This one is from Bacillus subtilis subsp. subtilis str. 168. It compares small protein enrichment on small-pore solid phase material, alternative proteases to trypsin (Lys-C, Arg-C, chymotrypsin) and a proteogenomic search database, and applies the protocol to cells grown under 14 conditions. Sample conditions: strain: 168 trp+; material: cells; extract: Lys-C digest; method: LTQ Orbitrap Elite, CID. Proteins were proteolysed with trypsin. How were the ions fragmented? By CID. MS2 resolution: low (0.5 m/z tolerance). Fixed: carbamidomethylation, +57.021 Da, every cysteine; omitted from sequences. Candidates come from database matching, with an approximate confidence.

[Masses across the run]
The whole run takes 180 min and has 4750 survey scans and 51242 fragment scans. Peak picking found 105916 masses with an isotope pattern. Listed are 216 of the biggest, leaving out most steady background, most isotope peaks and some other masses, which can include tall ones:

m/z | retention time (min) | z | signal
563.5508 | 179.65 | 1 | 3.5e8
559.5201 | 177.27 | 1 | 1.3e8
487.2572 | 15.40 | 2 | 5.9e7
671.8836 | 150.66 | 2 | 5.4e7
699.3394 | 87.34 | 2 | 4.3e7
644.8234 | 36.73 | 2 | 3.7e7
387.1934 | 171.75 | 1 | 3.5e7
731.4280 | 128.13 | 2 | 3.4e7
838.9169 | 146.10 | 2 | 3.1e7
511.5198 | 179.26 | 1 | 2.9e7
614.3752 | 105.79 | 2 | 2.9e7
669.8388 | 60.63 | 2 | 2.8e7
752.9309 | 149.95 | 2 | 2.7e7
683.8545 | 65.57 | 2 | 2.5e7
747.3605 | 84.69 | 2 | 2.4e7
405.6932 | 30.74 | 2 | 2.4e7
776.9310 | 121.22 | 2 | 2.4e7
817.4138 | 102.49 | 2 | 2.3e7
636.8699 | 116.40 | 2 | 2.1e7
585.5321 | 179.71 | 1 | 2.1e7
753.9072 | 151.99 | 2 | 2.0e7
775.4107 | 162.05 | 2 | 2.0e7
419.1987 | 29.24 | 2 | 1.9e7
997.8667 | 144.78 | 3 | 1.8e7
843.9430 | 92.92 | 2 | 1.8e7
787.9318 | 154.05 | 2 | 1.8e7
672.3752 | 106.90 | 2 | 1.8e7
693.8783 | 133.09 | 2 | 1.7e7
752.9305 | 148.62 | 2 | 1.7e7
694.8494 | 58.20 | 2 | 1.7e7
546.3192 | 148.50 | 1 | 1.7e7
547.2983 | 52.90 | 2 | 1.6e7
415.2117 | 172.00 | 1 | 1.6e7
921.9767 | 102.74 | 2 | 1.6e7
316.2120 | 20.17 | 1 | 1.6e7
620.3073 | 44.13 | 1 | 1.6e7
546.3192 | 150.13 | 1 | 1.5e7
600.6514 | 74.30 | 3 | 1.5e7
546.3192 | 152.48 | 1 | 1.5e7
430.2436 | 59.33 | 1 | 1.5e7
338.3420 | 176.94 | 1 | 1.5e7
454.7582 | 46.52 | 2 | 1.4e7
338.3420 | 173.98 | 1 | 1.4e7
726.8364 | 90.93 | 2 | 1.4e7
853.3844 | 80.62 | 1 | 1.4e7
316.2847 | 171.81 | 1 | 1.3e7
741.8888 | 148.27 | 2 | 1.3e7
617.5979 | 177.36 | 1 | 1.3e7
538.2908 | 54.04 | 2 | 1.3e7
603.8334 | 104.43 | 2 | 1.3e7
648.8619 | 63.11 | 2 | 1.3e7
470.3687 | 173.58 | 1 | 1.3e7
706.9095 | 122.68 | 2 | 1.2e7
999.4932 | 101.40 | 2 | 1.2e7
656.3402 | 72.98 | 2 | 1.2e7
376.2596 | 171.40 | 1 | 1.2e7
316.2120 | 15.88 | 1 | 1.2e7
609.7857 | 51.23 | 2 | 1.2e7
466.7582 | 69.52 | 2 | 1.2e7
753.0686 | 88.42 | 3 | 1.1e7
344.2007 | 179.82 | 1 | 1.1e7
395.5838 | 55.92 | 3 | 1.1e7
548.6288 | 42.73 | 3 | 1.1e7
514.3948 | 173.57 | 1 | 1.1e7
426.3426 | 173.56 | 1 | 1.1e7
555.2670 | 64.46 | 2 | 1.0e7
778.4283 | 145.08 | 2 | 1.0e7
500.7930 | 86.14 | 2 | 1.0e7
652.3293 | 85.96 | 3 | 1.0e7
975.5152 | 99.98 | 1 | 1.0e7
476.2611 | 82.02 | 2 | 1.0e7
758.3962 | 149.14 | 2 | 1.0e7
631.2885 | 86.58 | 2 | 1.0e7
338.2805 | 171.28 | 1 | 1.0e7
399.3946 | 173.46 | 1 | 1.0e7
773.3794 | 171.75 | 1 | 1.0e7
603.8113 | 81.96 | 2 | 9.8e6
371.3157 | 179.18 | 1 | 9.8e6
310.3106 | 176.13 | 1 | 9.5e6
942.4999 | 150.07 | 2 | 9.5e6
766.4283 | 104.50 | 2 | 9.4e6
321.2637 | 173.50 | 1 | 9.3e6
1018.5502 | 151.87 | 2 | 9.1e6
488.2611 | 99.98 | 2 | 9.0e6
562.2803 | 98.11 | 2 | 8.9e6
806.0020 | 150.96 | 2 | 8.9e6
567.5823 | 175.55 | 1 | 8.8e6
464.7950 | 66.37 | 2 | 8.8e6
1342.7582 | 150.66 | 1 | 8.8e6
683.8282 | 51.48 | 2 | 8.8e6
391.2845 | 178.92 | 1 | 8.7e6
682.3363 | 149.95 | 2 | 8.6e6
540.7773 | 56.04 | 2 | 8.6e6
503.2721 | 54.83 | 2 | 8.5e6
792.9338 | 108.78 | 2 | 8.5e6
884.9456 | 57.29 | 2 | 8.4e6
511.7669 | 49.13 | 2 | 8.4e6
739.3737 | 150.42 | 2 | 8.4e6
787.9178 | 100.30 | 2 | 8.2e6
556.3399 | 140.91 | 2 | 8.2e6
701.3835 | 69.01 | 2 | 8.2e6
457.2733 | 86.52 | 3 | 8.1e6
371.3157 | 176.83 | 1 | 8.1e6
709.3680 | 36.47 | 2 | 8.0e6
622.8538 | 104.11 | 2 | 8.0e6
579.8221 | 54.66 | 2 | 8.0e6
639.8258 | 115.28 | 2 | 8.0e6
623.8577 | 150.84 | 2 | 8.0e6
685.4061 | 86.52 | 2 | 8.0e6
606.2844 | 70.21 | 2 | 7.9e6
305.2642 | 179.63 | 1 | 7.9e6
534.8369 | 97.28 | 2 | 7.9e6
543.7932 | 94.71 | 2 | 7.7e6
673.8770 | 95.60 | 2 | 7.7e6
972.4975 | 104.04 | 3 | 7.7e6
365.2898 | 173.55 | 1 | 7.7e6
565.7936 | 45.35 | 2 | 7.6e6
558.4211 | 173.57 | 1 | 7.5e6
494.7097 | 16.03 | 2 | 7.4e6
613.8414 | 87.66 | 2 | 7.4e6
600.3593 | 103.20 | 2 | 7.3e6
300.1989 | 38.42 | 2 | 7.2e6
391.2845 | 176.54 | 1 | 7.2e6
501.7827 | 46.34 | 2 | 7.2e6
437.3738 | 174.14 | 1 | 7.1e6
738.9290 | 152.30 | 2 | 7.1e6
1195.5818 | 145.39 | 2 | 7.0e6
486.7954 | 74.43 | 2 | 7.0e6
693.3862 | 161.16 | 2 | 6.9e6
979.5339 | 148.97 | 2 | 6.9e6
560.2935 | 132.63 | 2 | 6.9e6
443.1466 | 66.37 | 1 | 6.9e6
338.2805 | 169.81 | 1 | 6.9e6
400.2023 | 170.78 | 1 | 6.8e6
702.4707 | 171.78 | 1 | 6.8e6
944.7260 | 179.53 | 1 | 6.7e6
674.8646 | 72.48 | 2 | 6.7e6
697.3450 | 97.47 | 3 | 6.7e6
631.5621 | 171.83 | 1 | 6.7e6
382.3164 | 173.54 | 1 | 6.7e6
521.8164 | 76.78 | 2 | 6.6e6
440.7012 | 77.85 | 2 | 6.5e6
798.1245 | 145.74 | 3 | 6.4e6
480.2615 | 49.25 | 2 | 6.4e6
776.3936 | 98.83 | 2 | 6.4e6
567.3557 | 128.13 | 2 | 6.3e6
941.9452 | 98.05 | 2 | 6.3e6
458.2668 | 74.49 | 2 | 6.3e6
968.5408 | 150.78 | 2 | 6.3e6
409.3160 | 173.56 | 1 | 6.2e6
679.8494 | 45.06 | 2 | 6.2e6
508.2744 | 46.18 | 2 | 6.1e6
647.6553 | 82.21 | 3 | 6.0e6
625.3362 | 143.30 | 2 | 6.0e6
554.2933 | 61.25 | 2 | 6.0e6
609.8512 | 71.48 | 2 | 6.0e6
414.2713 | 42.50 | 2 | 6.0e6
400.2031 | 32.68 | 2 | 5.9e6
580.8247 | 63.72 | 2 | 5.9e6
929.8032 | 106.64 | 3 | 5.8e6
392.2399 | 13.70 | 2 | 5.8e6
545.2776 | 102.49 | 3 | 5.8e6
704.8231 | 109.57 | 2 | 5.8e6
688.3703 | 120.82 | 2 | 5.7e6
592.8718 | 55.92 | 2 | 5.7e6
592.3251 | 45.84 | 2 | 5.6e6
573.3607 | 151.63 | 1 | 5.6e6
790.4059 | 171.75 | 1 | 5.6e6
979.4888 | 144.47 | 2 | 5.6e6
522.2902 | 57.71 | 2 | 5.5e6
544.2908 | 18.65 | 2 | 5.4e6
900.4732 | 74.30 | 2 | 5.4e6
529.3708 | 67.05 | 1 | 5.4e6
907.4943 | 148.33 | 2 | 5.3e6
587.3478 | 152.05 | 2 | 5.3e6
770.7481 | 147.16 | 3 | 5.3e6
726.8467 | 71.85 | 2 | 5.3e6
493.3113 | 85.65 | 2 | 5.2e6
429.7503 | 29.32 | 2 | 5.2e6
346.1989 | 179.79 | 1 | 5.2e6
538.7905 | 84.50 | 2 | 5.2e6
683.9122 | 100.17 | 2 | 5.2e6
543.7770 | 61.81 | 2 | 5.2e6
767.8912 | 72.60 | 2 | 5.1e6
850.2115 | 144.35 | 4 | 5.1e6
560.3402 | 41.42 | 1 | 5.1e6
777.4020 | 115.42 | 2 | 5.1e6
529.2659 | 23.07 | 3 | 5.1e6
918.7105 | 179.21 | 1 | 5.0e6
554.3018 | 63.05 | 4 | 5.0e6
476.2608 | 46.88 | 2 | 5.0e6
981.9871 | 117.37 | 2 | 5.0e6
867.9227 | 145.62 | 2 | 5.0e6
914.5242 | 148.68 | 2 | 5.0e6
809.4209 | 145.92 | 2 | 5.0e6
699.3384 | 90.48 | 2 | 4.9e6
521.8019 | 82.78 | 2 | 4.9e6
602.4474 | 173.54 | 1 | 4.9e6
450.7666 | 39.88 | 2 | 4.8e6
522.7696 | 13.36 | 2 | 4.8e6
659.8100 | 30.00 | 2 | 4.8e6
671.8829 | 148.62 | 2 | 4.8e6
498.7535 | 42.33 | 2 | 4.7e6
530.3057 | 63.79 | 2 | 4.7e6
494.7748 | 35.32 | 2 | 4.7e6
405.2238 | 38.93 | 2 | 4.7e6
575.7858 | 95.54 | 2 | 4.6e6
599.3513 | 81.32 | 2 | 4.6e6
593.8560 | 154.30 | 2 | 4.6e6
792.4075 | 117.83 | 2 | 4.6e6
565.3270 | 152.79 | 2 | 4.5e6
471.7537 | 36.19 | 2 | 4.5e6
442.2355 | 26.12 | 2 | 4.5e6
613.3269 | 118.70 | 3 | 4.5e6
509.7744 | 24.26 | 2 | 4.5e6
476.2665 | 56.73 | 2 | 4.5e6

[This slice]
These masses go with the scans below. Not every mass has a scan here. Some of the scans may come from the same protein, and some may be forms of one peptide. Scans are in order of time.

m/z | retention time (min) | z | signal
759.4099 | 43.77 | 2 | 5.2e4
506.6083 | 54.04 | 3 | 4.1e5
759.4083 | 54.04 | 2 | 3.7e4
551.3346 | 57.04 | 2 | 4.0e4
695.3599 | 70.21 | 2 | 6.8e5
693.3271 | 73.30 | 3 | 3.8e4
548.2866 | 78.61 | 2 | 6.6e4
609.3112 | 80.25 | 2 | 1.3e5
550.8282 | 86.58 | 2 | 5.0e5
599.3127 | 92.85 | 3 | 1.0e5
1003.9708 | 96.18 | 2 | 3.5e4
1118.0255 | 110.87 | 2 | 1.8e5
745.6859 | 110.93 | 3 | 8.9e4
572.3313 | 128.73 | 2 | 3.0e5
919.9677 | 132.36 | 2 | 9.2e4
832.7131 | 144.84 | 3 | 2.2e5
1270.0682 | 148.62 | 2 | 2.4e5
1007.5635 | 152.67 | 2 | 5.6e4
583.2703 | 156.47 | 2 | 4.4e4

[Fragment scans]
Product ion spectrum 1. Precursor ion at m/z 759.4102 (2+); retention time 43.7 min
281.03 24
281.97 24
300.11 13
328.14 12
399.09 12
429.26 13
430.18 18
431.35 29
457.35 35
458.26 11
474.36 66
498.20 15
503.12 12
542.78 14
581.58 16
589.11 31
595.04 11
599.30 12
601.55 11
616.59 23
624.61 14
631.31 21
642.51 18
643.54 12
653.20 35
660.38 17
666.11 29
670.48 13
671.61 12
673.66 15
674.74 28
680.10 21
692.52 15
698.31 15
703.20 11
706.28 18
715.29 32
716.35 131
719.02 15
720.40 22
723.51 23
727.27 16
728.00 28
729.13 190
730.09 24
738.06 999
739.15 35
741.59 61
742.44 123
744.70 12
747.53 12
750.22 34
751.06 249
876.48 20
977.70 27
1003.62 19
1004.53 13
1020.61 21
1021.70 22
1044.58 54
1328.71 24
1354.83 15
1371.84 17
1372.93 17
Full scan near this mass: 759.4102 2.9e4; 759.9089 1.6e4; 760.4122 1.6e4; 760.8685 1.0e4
Best match: AVVEVTCVADRK[Carbamyl]K - likely, 80%; alternatively AVVEVTCVADRKK[Carbamyl] - long shot, 5%
The peaks do not settle the modification site.
Source protein: Alpha-galactosidase (melA, O34645)
Peak labels (first sequence): 457.35 is y3-NH3; 458.26 is y3-NH3 13C; 474.36 is y3; 674.74 is y11 2+; 742.44 is y6-NH3; 1020.61 is y8; 1044.58 is b10

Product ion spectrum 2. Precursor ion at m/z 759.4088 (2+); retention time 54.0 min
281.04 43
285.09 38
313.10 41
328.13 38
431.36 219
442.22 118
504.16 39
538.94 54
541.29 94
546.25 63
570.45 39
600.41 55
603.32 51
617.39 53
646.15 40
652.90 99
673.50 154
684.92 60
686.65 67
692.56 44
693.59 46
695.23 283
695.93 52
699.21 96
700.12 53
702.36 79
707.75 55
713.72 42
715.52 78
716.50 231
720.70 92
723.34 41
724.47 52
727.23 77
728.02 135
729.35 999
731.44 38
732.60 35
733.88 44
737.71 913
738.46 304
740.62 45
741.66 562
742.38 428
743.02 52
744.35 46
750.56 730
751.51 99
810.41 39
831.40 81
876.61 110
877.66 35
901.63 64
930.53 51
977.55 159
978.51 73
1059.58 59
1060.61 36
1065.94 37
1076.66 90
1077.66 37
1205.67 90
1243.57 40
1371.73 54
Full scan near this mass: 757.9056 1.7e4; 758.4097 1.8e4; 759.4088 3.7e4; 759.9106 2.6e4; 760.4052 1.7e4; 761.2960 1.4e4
Best match: [Carbamyl]-AVVEVTCVADRKK - very likely, 85%
Source protein: Alpha-galactosidase (melA, O34645)
Peak labels: 313.10 is b3; 431.36 is y3; 442.22 is b4; 538.94 is y9 2+; 541.29 is b5; 546.25 is y4; 600.41 is y5-NH3; 603.32 is y10 2+; 617.39 is y5; 652.90 is y11 2+; 716.50 is y6; 750.56 is prec-H2O 2+; 876.61 is y7; 877.66 is y7 13C; 901.63 is b8; 977.55 is y8; 978.51 is y8 13C; 1076.66 is y9; 1077.66 is y9 13C; 1205.67 is y10; 1243.57 is b11; 1371.73 is b12

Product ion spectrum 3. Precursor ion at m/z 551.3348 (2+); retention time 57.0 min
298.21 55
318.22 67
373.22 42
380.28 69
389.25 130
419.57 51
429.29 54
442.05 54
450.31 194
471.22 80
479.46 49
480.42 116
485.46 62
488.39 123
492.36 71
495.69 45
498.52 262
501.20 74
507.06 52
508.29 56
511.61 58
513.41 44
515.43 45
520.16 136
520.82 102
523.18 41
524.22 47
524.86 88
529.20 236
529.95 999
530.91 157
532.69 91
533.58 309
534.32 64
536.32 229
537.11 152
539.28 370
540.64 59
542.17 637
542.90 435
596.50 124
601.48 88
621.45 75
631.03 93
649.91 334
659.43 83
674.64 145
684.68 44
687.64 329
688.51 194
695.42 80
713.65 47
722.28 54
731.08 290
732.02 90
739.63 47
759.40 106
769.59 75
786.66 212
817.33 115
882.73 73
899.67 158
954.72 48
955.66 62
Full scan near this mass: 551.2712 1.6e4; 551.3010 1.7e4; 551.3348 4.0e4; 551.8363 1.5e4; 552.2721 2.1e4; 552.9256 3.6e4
Best match: TTIGQLVAK[Carbamyl]K - very likely, 90%
Source protein: Shikimate kinase (aroK, P37944)
Peak labels: 298.21 is b3-H2O; 318.22 is y2; 373.22 is b4; 389.25 is y3; 450.31 is y8 2+; 488.39 is y4; 542.17 is prec-H2O 2+; 596.50 is b6-H2O; 601.48 is y5; 695.42 is b7-H2O; 713.65 is b7; 769.59 is y7-NH3; 786.66 is y7; 899.67 is y8; 955.66 is b9

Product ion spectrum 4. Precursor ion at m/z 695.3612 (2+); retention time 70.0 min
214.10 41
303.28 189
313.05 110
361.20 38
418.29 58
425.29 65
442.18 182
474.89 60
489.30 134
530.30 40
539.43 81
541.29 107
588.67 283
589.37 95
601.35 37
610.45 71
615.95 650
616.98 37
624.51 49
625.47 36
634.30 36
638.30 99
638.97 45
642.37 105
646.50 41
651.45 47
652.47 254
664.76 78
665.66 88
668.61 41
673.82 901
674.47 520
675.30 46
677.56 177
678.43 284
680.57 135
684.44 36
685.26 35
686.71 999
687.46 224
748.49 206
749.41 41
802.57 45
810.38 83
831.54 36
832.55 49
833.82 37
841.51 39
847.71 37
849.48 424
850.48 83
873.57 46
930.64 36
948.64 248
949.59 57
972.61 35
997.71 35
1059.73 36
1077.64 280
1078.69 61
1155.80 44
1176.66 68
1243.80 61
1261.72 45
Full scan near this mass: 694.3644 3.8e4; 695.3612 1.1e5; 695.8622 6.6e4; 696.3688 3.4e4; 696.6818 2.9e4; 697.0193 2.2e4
Compared with scan 2, the neutral mass is about 128.10 Da lighter. The peaks in common include that scan's b3, b4, b5 and b11. Moved by the same mass: scan 2's y3 to 303.28 (y2 here), y4 to 418.29 (y3 here), y5 to 489.30 (y4 here), y7 to 748.49 (y6 here), y8 to 849.48 (y7 here).
Best match: [Carbamyl]-AVVEVTCVADRK - very likely, 90%
Source protein: Alpha-galactosidase (melA, O34645)
Peak labels: 214.10 is b2; 303.28 is y2; 313.05 is b3; 418.29 is y3; 442.18 is b4; 474.89 is y8 2+; 489.30 is y4; 539.43 is y9 2+; 541.29 is b5; 588.67 is y5 or y10 2+; 624.51 is b6-H2O; 638.30 is y11 2+; 642.37 is b6; 686.71 is prec-H2O 2+; 748.49 is y6; 749.41 is y6 13C; 802.57 is b7; 831.54 is y7-H2O; 832.55 is y7-NH3; 849.48 is y7; 850.48 is y7 13C; 873.57 is a8; 930.64 is y8-H2O; 948.64 is y8; 949.59 is y8 13C; 972.61 is b9; 1077.64 is y9; 1078.69 is y9 13C; 1176.66 is y10; 1243.80 is b11

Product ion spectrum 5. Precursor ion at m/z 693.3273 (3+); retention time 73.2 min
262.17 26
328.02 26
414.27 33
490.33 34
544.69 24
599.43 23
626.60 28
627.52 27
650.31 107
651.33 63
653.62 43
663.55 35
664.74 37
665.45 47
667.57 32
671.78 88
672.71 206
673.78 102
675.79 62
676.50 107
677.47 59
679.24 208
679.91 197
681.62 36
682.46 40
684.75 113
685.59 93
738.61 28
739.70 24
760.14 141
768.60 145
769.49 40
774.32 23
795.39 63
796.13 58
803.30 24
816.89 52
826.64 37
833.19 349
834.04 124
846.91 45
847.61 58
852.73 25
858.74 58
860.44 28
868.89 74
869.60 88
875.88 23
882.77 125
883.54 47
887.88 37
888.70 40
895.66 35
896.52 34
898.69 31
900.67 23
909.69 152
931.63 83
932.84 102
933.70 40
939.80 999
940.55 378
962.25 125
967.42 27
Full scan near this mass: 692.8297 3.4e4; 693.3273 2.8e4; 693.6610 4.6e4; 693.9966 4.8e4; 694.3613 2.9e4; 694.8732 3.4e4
Best match: TVNVEGGMMAWEGETKPKN - very likely, 90%
Source protein: Putative sulfurtransferase YtwF (ytwF, O32072)
Peak labels: 414.27 is b4; 672.71 is b13-H2O 2+; 768.60 is y14 2+; 833.19 is y15 2+; 882.77 is y16 2+; 909.69 is b17 2+; 939.80 is y17 2+

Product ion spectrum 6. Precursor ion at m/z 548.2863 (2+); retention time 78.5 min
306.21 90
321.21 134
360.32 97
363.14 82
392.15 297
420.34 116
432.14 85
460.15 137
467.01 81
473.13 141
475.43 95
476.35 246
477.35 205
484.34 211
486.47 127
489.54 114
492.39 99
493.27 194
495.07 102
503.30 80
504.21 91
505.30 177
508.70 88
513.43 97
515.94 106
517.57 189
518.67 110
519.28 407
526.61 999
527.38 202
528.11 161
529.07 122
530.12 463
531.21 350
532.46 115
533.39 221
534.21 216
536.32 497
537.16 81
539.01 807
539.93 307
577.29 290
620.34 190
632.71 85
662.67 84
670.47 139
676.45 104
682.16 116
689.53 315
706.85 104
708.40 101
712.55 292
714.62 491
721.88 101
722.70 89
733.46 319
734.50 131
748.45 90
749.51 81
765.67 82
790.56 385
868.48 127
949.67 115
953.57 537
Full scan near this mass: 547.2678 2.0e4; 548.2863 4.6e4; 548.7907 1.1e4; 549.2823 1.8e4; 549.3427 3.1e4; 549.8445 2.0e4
Best match: [Carbamyl]-VYGGVTSIEK - very likely, 90%
Source protein: HTH-type transcriptional regulator IolR (iolR, P46337)
Peak labels: 306.21 is b2; 363.14 is b3; 420.34 is b4; 476.35 is y4; 519.28 is b5; 539.01 is prec-H2O 2+; 577.29 is y5; 620.34 is b6; 676.45 is y6; 733.46 is y7; 734.50 is y7 13C; 790.56 is y8; 953.57 is y9

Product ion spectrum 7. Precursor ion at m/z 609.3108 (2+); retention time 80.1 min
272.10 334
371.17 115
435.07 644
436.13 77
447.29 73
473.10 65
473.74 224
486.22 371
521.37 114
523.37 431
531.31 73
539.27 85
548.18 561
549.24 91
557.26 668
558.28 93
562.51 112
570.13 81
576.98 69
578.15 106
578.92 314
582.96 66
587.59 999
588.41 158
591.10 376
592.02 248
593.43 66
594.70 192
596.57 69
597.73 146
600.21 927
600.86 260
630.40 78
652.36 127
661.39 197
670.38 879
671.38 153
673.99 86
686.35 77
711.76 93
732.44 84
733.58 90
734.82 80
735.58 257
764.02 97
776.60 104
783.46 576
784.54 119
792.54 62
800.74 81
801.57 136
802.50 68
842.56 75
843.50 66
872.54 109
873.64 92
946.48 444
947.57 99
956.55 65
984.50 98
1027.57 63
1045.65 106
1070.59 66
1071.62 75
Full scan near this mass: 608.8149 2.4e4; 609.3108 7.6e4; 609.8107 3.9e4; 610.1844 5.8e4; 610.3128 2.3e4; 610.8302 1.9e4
Best match: [Carbamyl]-EVYLLADHSK - very likely, 90%
Source protein: HTH-type transcriptional regulator IolR (iolR, P46337)
Peak labels: 272.10 is b2; 371.17 is y3; 435.07 is b3; 436.13 is b3 13C; 473.74 is y8 2+; 486.22 is y4; 523.37 is y9 2+; 539.27 is y5-H2O; 548.18 is b4; 549.24 is b4 13C; 557.26 is y5; 558.28 is y5 13C; 600.21 is prec-H2O 2+; 652.36 is y6-H2O; 661.39 is b5; 670.38 is y6; 671.38 is y6 13C; 732.44 is b6; 783.46 is y7; 784.54 is y7 13C; 946.48 is y8; 947.57 is y8 13C; 956.55 is a8; 984.50 is b8; 1027.57 is y9-H2O; 1045.65 is y9; 1071.62 is b9

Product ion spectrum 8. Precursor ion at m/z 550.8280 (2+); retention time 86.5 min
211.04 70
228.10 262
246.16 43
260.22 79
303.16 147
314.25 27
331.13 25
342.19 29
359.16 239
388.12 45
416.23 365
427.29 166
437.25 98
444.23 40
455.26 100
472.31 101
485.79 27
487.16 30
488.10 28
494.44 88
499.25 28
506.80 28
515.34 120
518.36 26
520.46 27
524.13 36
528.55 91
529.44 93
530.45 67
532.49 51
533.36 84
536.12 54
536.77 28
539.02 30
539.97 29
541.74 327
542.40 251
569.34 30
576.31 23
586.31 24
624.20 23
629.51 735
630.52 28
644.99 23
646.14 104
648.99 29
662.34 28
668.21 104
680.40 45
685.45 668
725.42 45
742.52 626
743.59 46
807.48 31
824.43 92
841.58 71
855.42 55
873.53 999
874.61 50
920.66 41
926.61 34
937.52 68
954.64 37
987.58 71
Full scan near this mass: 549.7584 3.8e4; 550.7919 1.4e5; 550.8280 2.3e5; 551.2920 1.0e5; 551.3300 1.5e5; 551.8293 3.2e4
Best match: LNMLNVGVIK - near certain, 99%
Source protein: UPF0435 protein YfkK (yfkK, O35019)
Peak labels: 211.04 is b2-NH3; 228.10 is b2; 260.22 is y2; 331.13 is a3; 342.19 is b3-NH3; 359.16 is b3; 416.23 is y4; 437.25 is y8 2+; 444.23 is a4; 455.26 is b4-NH3; 472.31 is b4; 494.44 is y9 2+; 515.34 is y5; 541.74 is prec-H2O 2+; 569.34 is b5-NH3; 586.31 is b5; 629.51 is y6; 630.52 is y6 13C; 685.45 is b6; 742.52 is y7; 743.59 is y7 13C; 824.43 is b8-NH3; 841.58 is b8; 873.53 is y8; 874.61 is y8 13C; 926.61 is a9; 937.52 is b9-NH3; 954.64 is b9; 987.58 is y9

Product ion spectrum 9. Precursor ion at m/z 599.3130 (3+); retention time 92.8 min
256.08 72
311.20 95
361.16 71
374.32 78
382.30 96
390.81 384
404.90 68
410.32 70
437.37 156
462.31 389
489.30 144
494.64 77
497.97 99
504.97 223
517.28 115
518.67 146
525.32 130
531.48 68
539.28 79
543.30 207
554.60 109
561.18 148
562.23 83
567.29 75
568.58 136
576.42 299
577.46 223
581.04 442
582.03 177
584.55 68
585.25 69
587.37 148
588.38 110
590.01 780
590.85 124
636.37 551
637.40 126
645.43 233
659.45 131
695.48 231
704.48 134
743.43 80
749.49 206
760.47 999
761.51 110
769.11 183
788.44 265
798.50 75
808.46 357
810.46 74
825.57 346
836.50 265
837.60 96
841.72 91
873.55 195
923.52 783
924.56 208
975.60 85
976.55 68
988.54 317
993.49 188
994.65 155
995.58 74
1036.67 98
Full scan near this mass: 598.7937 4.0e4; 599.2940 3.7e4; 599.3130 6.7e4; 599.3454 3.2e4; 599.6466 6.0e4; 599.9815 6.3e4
Best match: LYRDFIDIDQQIEK - near certain, 99%
Source protein: Shikimate kinase (aroK, P37944)
Peak labels: 404.90 is b6 2+; 437.37 is y7 2+; 462.31 is b7 2+; 517.28 is y4; 576.42 is b9 2+; 645.43 is y5; 695.48 is b5 or b11-H2O 2+; 704.48 is b11 2+; 743.43 is y6-NH3; 760.47 is y6; 761.51 is y6 13C; 808.46 is b6; 825.57 is b13 2+; 873.55 is y7; 923.52 is b7; 924.56 is b7 13C; 988.54 is y8; 1036.67 is b8

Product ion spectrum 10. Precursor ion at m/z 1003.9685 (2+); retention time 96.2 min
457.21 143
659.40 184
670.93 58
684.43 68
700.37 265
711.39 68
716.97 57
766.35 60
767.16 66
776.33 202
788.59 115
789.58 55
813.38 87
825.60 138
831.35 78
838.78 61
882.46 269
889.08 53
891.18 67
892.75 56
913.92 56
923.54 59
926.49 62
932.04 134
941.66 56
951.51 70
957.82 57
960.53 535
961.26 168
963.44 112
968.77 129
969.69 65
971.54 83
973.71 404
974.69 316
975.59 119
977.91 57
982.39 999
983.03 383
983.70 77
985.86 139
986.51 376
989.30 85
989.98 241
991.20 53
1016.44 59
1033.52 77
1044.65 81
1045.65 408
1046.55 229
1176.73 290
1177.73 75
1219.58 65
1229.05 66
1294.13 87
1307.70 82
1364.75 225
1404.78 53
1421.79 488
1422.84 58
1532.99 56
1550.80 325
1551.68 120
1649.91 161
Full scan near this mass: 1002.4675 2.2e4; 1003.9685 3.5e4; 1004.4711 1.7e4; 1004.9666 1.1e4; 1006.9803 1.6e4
Best match: [Carbamyl]-TVNVEGGMMAWEGETKPK - very likely, 85%
Source protein: Putative sulfurtransferase YtwF (ytwF, O32072)
Peak labels: 457.21 is b4; 659.40 is y6; 700.37 is b7; 711.39 is y13 2+; 788.59 is y7; 789.58 is y7 13C; 813.38 is b8-H2O; 825.60 is y15 2+; 831.35 is b8; 882.46 is y16 2+ or b16 2+; 932.04 is y17 2+; 1016.44 is b10-NH3; 1033.52 is b10; 1045.65 is y9; 1046.55 is y9 13C; 1176.73 is y10; 1177.73 is y10 13C; 1219.58 is b11; 1307.70 is y11; 1364.75 is y12; 1404.78 is y13-NH3; 1421.79 is y13; 1422.84 is y13 13C; 1550.80 is y14; 1551.68 is y14 13C; 1649.91 is y15

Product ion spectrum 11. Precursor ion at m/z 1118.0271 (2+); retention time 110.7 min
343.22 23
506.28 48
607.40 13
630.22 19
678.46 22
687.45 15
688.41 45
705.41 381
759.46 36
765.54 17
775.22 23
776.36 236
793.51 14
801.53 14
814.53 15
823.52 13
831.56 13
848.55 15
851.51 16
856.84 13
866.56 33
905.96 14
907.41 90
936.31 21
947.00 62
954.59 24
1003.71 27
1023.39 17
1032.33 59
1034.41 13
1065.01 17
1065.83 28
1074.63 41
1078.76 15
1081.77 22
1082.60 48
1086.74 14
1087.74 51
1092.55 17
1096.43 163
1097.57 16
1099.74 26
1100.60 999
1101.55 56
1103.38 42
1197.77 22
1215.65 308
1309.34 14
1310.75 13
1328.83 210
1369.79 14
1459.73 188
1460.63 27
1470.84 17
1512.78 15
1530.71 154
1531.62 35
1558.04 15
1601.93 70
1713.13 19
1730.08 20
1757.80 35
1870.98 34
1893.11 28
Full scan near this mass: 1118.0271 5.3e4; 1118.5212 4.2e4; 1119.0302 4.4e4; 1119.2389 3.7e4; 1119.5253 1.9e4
Best match: [Carbamyl]-EAVYQAAMLDPHTSAELSMK - very likely, 90%
Source protein: Alpha-galactosidase (melA, O34645)
Peak labels: 343.22 is b3; 506.28 is b4; 607.40 is y5; 678.46 is y6; 688.41 is b6-NH3; 705.41 is b6; 759.46 is b7-NH3; 776.36 is b7; 866.56 is y8; 907.41 is b8; 947.00 is y17 2+; 1032.33 is y19 2+; 1082.60 is y10-H2O; 1100.60 is y10; 1101.55 is y10 13C; 1215.65 is y11; 1328.83 is y12; 1459.73 is y13; 1460.63 is y13 13C; 1512.78 is y14-H2O; 1530.71 is y14; 1531.62 is y14 13C; 1601.93 is y15; 1757.80 is b16; 1870.98 is b17; 1893.11 is y17

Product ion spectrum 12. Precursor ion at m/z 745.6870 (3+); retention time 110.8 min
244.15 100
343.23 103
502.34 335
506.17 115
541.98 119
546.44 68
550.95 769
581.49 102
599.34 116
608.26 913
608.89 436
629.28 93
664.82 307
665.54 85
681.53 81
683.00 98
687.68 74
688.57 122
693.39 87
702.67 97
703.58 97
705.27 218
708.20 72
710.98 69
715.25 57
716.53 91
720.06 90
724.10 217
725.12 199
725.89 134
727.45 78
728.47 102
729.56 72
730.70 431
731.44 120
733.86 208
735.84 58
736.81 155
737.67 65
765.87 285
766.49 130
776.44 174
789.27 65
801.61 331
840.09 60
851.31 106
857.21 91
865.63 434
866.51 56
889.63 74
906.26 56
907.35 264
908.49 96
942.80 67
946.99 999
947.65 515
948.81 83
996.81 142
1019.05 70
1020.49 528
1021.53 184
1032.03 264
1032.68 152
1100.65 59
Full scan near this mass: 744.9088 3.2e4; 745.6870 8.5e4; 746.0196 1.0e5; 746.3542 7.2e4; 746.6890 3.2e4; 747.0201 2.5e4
Same neutral mass as scan 11, at another charge and at about the same time. Recurring here: that scan's b3, b4, b6, b7, b8, y10, y17 2+ and y19 2+.
Best match: [Carbamyl]-EAVYQAAMLDPHTSAELSMK - very likely, 90%
Source protein: Alpha-galactosidase (melA, O34645)
Peak labels: 244.15 is b2; 343.23 is b3; 502.34 is y9 2+; 506.17 is b4; 550.95 is y10 2+; 608.26 is y11 2+; 664.82 is y12 2+ or y18 3+; 688.57 is y19 3+; 705.27 is b6; 730.70 is y13 2+; 735.84 is b13 2+; 765.87 is y14 2+; 776.44 is b7; 801.61 is y15 2+; 865.63 is y16 2+; 907.35 is b8; 908.49 is b8 13C; 946.99 is y17 2+; 996.81 is y18 2+; 1020.49 is b9; 1021.53 is b9 13C; 1032.03 is y19 2+; 1100.65 is y10

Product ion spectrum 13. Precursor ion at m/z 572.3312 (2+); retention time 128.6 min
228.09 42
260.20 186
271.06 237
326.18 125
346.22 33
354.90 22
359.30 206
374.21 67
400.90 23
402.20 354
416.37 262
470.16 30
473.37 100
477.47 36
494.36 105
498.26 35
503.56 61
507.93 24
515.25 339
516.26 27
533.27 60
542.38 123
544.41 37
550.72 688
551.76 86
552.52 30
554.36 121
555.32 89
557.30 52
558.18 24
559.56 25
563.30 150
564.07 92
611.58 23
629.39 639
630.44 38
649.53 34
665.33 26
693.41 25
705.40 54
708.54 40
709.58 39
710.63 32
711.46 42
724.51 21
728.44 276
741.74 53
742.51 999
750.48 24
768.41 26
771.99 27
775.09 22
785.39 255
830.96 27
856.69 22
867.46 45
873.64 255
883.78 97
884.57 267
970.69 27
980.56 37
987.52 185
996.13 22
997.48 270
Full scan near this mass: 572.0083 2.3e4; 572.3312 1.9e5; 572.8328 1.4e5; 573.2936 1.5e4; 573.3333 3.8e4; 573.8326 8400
Against scan 8, the neutral mass is about 43.01 Da heavier. Recurring here: scan 8's y2, y4, y6, y7, y8, y9 and y9 2+. Moved by the same mass: scan 8's b2 to 271.06, b3 to 402.20, b6 to 728.44, b8 to 884.57, b9 to 997.48.
Best match: [Carbamyl]-LNMLNVGVIK - very likely, 85%
Source protein: UPF0435 protein YfkK (yfkK, O35019)
Peak labels: 260.20 is y2; 271.06 is b2; 359.30 is y3; 374.21 is a3; 402.20 is b3; 416.37 is y4; 494.36 is y9 2+; 515.25 is b4 or y5; 563.30 is prec-H2O 2+; 629.39 is y6; 630.44 is y6 13C; 711.46 is b6-NH3; 728.44 is b6; 742.51 is y7; 768.41 is b7-NH3; 785.39 is b7; 867.46 is b8-NH3; 873.64 is y8; 884.57 is b8; 980.56 is b9-NH3; 987.52 is y9; 997.48 is b9

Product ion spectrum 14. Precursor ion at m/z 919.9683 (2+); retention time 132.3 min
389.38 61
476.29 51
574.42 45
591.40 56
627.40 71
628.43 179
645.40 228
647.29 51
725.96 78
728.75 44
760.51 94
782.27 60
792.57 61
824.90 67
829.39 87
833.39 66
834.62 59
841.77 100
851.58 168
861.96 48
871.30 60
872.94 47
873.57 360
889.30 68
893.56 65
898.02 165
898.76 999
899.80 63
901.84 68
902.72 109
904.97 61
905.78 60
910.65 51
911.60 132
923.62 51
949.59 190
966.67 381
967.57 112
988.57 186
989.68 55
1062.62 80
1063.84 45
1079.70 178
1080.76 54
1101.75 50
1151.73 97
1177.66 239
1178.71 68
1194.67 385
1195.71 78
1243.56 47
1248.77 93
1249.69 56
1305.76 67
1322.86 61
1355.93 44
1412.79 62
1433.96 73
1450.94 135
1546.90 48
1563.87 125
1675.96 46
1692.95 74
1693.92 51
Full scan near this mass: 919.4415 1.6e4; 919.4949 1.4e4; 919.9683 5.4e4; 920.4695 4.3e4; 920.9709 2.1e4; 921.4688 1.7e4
Compared with scan 9, the neutral mass is about 43.00 Da heavier. Recurring here: that scan's y5, y6, y7 and y8. Shifted by that mass: scan 9's b6 to 851.58, b7 to 966.67, b8 to 1079.70.
Best match: [Carbamyl]-LYRDFIDIDQQIEK - very likely, 90%
Source protein: Shikimate kinase (aroK, P37944)
Peak labels: 389.38 is y3; 476.29 is b3; 574.42 is b4-NH3; 591.40 is b4; 627.40 is y5-H2O; 628.43 is y5-NH3; 645.40 is y5; 760.51 is y6; 851.58 is b6; 873.57 is y7; 949.59 is b7-NH3; 966.67 is b7; 967.57 is b7 13C; 988.57 is y8; 989.68 is y8 13C; 1062.62 is b8-NH3; 1079.70 is b8; 1080.76 is b8 13C; 1101.75 is y9; 1177.66 is b9-NH3; 1178.71 is b9-NH3 13C; 1194.67 is b9; 1195.71 is b9 13C; 1248.77 is y10; 1249.69 is y10 13C; 1305.76 is b10-NH3; 1322.86 is b10; 1450.94 is b11; 1546.90 is b12-NH3; 1563.87 is b12; 1675.96 is b13-NH3; 1692.95 is b13; 1693.92 is b13 13C

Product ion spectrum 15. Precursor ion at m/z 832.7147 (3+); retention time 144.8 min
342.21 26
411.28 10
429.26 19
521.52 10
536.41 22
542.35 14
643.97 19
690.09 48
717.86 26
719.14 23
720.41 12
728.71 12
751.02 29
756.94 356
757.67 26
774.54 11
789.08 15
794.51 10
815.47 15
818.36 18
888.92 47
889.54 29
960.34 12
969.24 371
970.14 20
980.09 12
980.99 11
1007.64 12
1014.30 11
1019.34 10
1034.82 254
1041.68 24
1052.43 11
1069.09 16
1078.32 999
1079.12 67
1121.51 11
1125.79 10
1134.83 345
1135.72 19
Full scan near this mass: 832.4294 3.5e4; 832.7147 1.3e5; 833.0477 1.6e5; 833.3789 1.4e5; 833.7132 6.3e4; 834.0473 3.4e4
Best match: DIISMCDDLFAAHGDWLPEYK - very likely, 90%
Source protein: Alpha-galactosidase (melA, O34645)
Peak labels: 342.21 is b3; 536.41 is y4; 690.09 is y17 3+; 719.14 is y18 3+; 756.94 is y19 3+; 888.92 is y15 2+; 969.24 is y16 2+; 1034.82 is y17 2+; 1078.32 is y18 2+; 1134.83 is y19 2+

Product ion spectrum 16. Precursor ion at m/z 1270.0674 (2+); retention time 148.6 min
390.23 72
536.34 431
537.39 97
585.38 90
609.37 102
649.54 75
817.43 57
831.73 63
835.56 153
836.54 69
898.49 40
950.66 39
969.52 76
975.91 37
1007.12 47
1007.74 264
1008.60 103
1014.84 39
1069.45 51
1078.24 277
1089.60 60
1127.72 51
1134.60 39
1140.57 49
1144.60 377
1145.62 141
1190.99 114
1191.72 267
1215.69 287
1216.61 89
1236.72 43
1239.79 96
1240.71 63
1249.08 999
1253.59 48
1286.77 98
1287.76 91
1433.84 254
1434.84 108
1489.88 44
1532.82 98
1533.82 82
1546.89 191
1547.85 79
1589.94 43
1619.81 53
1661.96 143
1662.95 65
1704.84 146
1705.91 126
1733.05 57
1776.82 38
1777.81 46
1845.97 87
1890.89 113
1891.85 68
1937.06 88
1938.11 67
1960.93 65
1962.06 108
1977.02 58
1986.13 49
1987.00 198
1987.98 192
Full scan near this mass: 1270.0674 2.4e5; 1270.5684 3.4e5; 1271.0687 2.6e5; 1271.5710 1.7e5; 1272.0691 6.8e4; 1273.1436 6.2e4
Compared with scan 15, this peptide measures about 43.00 Da heavier. Shared peaks include scan 15's y4, y18 2+ and y19 2+.
Best match: [Carbamyl]-DIISMCDDLFAAHGDWLPEYK - likely, 80%
Source protein: Alpha-galactosidase (melA, O34645), if the peptide is right
Peak labels: 536.34 is y4; 537.39 is y4 13C; 585.38 is b5-H2O; 649.54 is y5; 831.73 is y14 2+; 835.56 is y6; 836.54 is y6 13C; 950.66 is y7; 1007.74 is y8; 1008.60 is y8 13C; 1078.24 is y18 2+; 1089.60 is b9-NH3; 1127.72 is y9-NH3; 1134.60 is y19 2+; 1144.60 is y9; 1145.62 is y9 13C; 1215.69 is y10; 1216.61 is y10 13C; 1253.59 is b10; 1286.77 is y11; 1287.76 is y11 13C; 1433.84 is y12; 1434.84 is y12 13C; 1532.82 is b13; 1533.82 is b13 13C; 1546.89 is y13; 1547.85 is y13 13C; 1589.94 is b14; 1661.96 is y14; 1662.95 is y14 13C; 1704.84 is b15; 1705.91 is b15 13C; 1776.82 is y15; 1777.81 is y15 13C; 1890.89 is b16; 1891.85 is b16 13C; 1937.06 is y16; 1938.11 is y16 13C; 1987.00 is b17-NH3; 1987.98 is b17-NH3 13C

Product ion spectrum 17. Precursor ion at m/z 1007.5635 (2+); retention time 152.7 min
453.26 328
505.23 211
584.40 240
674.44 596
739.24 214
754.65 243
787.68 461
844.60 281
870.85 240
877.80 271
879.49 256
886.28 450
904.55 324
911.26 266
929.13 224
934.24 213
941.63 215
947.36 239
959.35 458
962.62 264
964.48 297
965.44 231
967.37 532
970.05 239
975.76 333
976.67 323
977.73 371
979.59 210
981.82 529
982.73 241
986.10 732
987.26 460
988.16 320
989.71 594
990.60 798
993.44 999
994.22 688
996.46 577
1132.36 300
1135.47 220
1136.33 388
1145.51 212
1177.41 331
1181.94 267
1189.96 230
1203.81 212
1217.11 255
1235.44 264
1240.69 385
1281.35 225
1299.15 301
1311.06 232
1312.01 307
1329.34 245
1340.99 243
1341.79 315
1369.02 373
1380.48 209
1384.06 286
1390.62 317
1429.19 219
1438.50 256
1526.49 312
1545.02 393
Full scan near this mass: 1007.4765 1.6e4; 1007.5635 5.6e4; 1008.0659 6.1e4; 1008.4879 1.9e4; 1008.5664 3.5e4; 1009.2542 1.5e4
Best match: [Carbamyl]-NVTILTNSLDIINAASALK - toss-up, 40%
Source protein: HTH-type transcriptional regulator IolR (iolR, P46337), if the peptide is right
Peak labels: 453.26 is b4-H2O; 584.40 is b5; 674.44 is y7; 787.68 is y8; 879.49 is y17 2+; 886.28 is b8; 929.13 is y18 2+; 1340.99 is b12

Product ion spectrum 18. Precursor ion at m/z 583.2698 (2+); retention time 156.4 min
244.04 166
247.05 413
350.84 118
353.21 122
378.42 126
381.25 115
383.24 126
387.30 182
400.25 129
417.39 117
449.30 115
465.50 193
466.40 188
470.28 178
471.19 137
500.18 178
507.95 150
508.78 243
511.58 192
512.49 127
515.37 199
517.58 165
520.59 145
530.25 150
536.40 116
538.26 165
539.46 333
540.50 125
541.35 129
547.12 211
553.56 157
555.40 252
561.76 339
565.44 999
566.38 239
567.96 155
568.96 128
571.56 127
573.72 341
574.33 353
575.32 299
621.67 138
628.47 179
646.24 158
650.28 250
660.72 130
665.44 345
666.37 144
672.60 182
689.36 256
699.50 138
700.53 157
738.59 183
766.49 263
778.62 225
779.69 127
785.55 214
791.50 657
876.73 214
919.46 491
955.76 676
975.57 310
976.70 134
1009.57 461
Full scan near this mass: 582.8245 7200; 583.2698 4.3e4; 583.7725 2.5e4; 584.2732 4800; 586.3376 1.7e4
Best match: [Carbamyl]-IGWDLYQPM - very likely, 90%
Source protein: Shikimate kinase (aroK, P37944)
Peak labels: 247.05 is y2; 400.25 is b3; 515.37 is b4; 538.26 is y4; 574.33 is prec-H2O 2+; 628.47 is b5; 766.49 is y6; 791.50 is b6; 919.46 is b7; 1009.57 is y8

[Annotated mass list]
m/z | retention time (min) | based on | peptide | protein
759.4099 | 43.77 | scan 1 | AVVEVTCVADRK[Carbamyl]K (site uncertain) | melA
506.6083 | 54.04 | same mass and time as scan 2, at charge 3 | [Carbamyl]-AVVEVTCVADRKK | melA
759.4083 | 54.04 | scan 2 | [Carbamyl]-AVVEVTCVADRKK | melA
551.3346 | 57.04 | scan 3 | TTIGQLVAK[Carbamyl]K | aroK
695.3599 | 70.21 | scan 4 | [Carbamyl]-AVVEVTCVADRK | melA
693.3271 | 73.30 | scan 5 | TVNVEGGMMAWEGETKPKN | ytwF
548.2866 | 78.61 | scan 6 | [Carbamyl]-VYGGVTSIEK | iolR
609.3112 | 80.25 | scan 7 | [Carbamyl]-EVYLLADHSK | iolR
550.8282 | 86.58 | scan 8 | LNMLNVGVIK | yfkK
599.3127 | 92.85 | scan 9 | LYRDFIDIDQQIEK | aroK
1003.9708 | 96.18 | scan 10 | [Carbamyl]-TVNVEGGMMAWEGETKPK | ytwF
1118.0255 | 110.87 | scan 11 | [Carbamyl]-EAVYQAAMLDPHTSAELSMK | melA
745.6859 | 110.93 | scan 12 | [Carbamyl]-EAVYQAAMLDPHTSAELSMK | melA
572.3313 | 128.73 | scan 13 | [Carbamyl]-LNMLNVGVIK | yfkK
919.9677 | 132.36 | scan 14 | [Carbamyl]-LYRDFIDIDQQIEK | aroK
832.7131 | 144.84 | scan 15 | DIISMCDDLFAAHGDWLPEYK | melA
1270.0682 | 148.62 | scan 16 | [Carbamyl]-DIISMCDDLFAAHGDWLPEYK (uncertain) | melA, if the peptide is right
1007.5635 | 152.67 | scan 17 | [Carbamyl]-NVTILTNSLDIINAASALK (only a guess) | iolR, if the peptide is right
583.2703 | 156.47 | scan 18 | [Carbamyl]-IGWDLYQPM | aroK

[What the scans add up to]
- Scans 1, 2, 4, 11, 12 and 15: 4 peptides of Alpha-galactosidase (melA, O34645). These scans cover residues 343-355 and 392-432 of its 432 residues. Scan 16 may belong here too.
- Scans 3, 9, 14 and 18: 3 peptides of Shikimate kinase (aroK, P37944). These scans cover residues 25-48 and 178-186 of its 186 residues.
- Scans 5 and 10: 2 peptides of Putative sulfurtransferase YtwF (ytwF, O32072). These scans cover residues 85-103 of its 103 residues.
- Scans 6 and 7: 2 peptides of HTH-type transcriptional regulator IolR (iolR, P46337). These scans cover residues 51-60 and 200-209 of its 251 residues. Scan 17 may belong here too.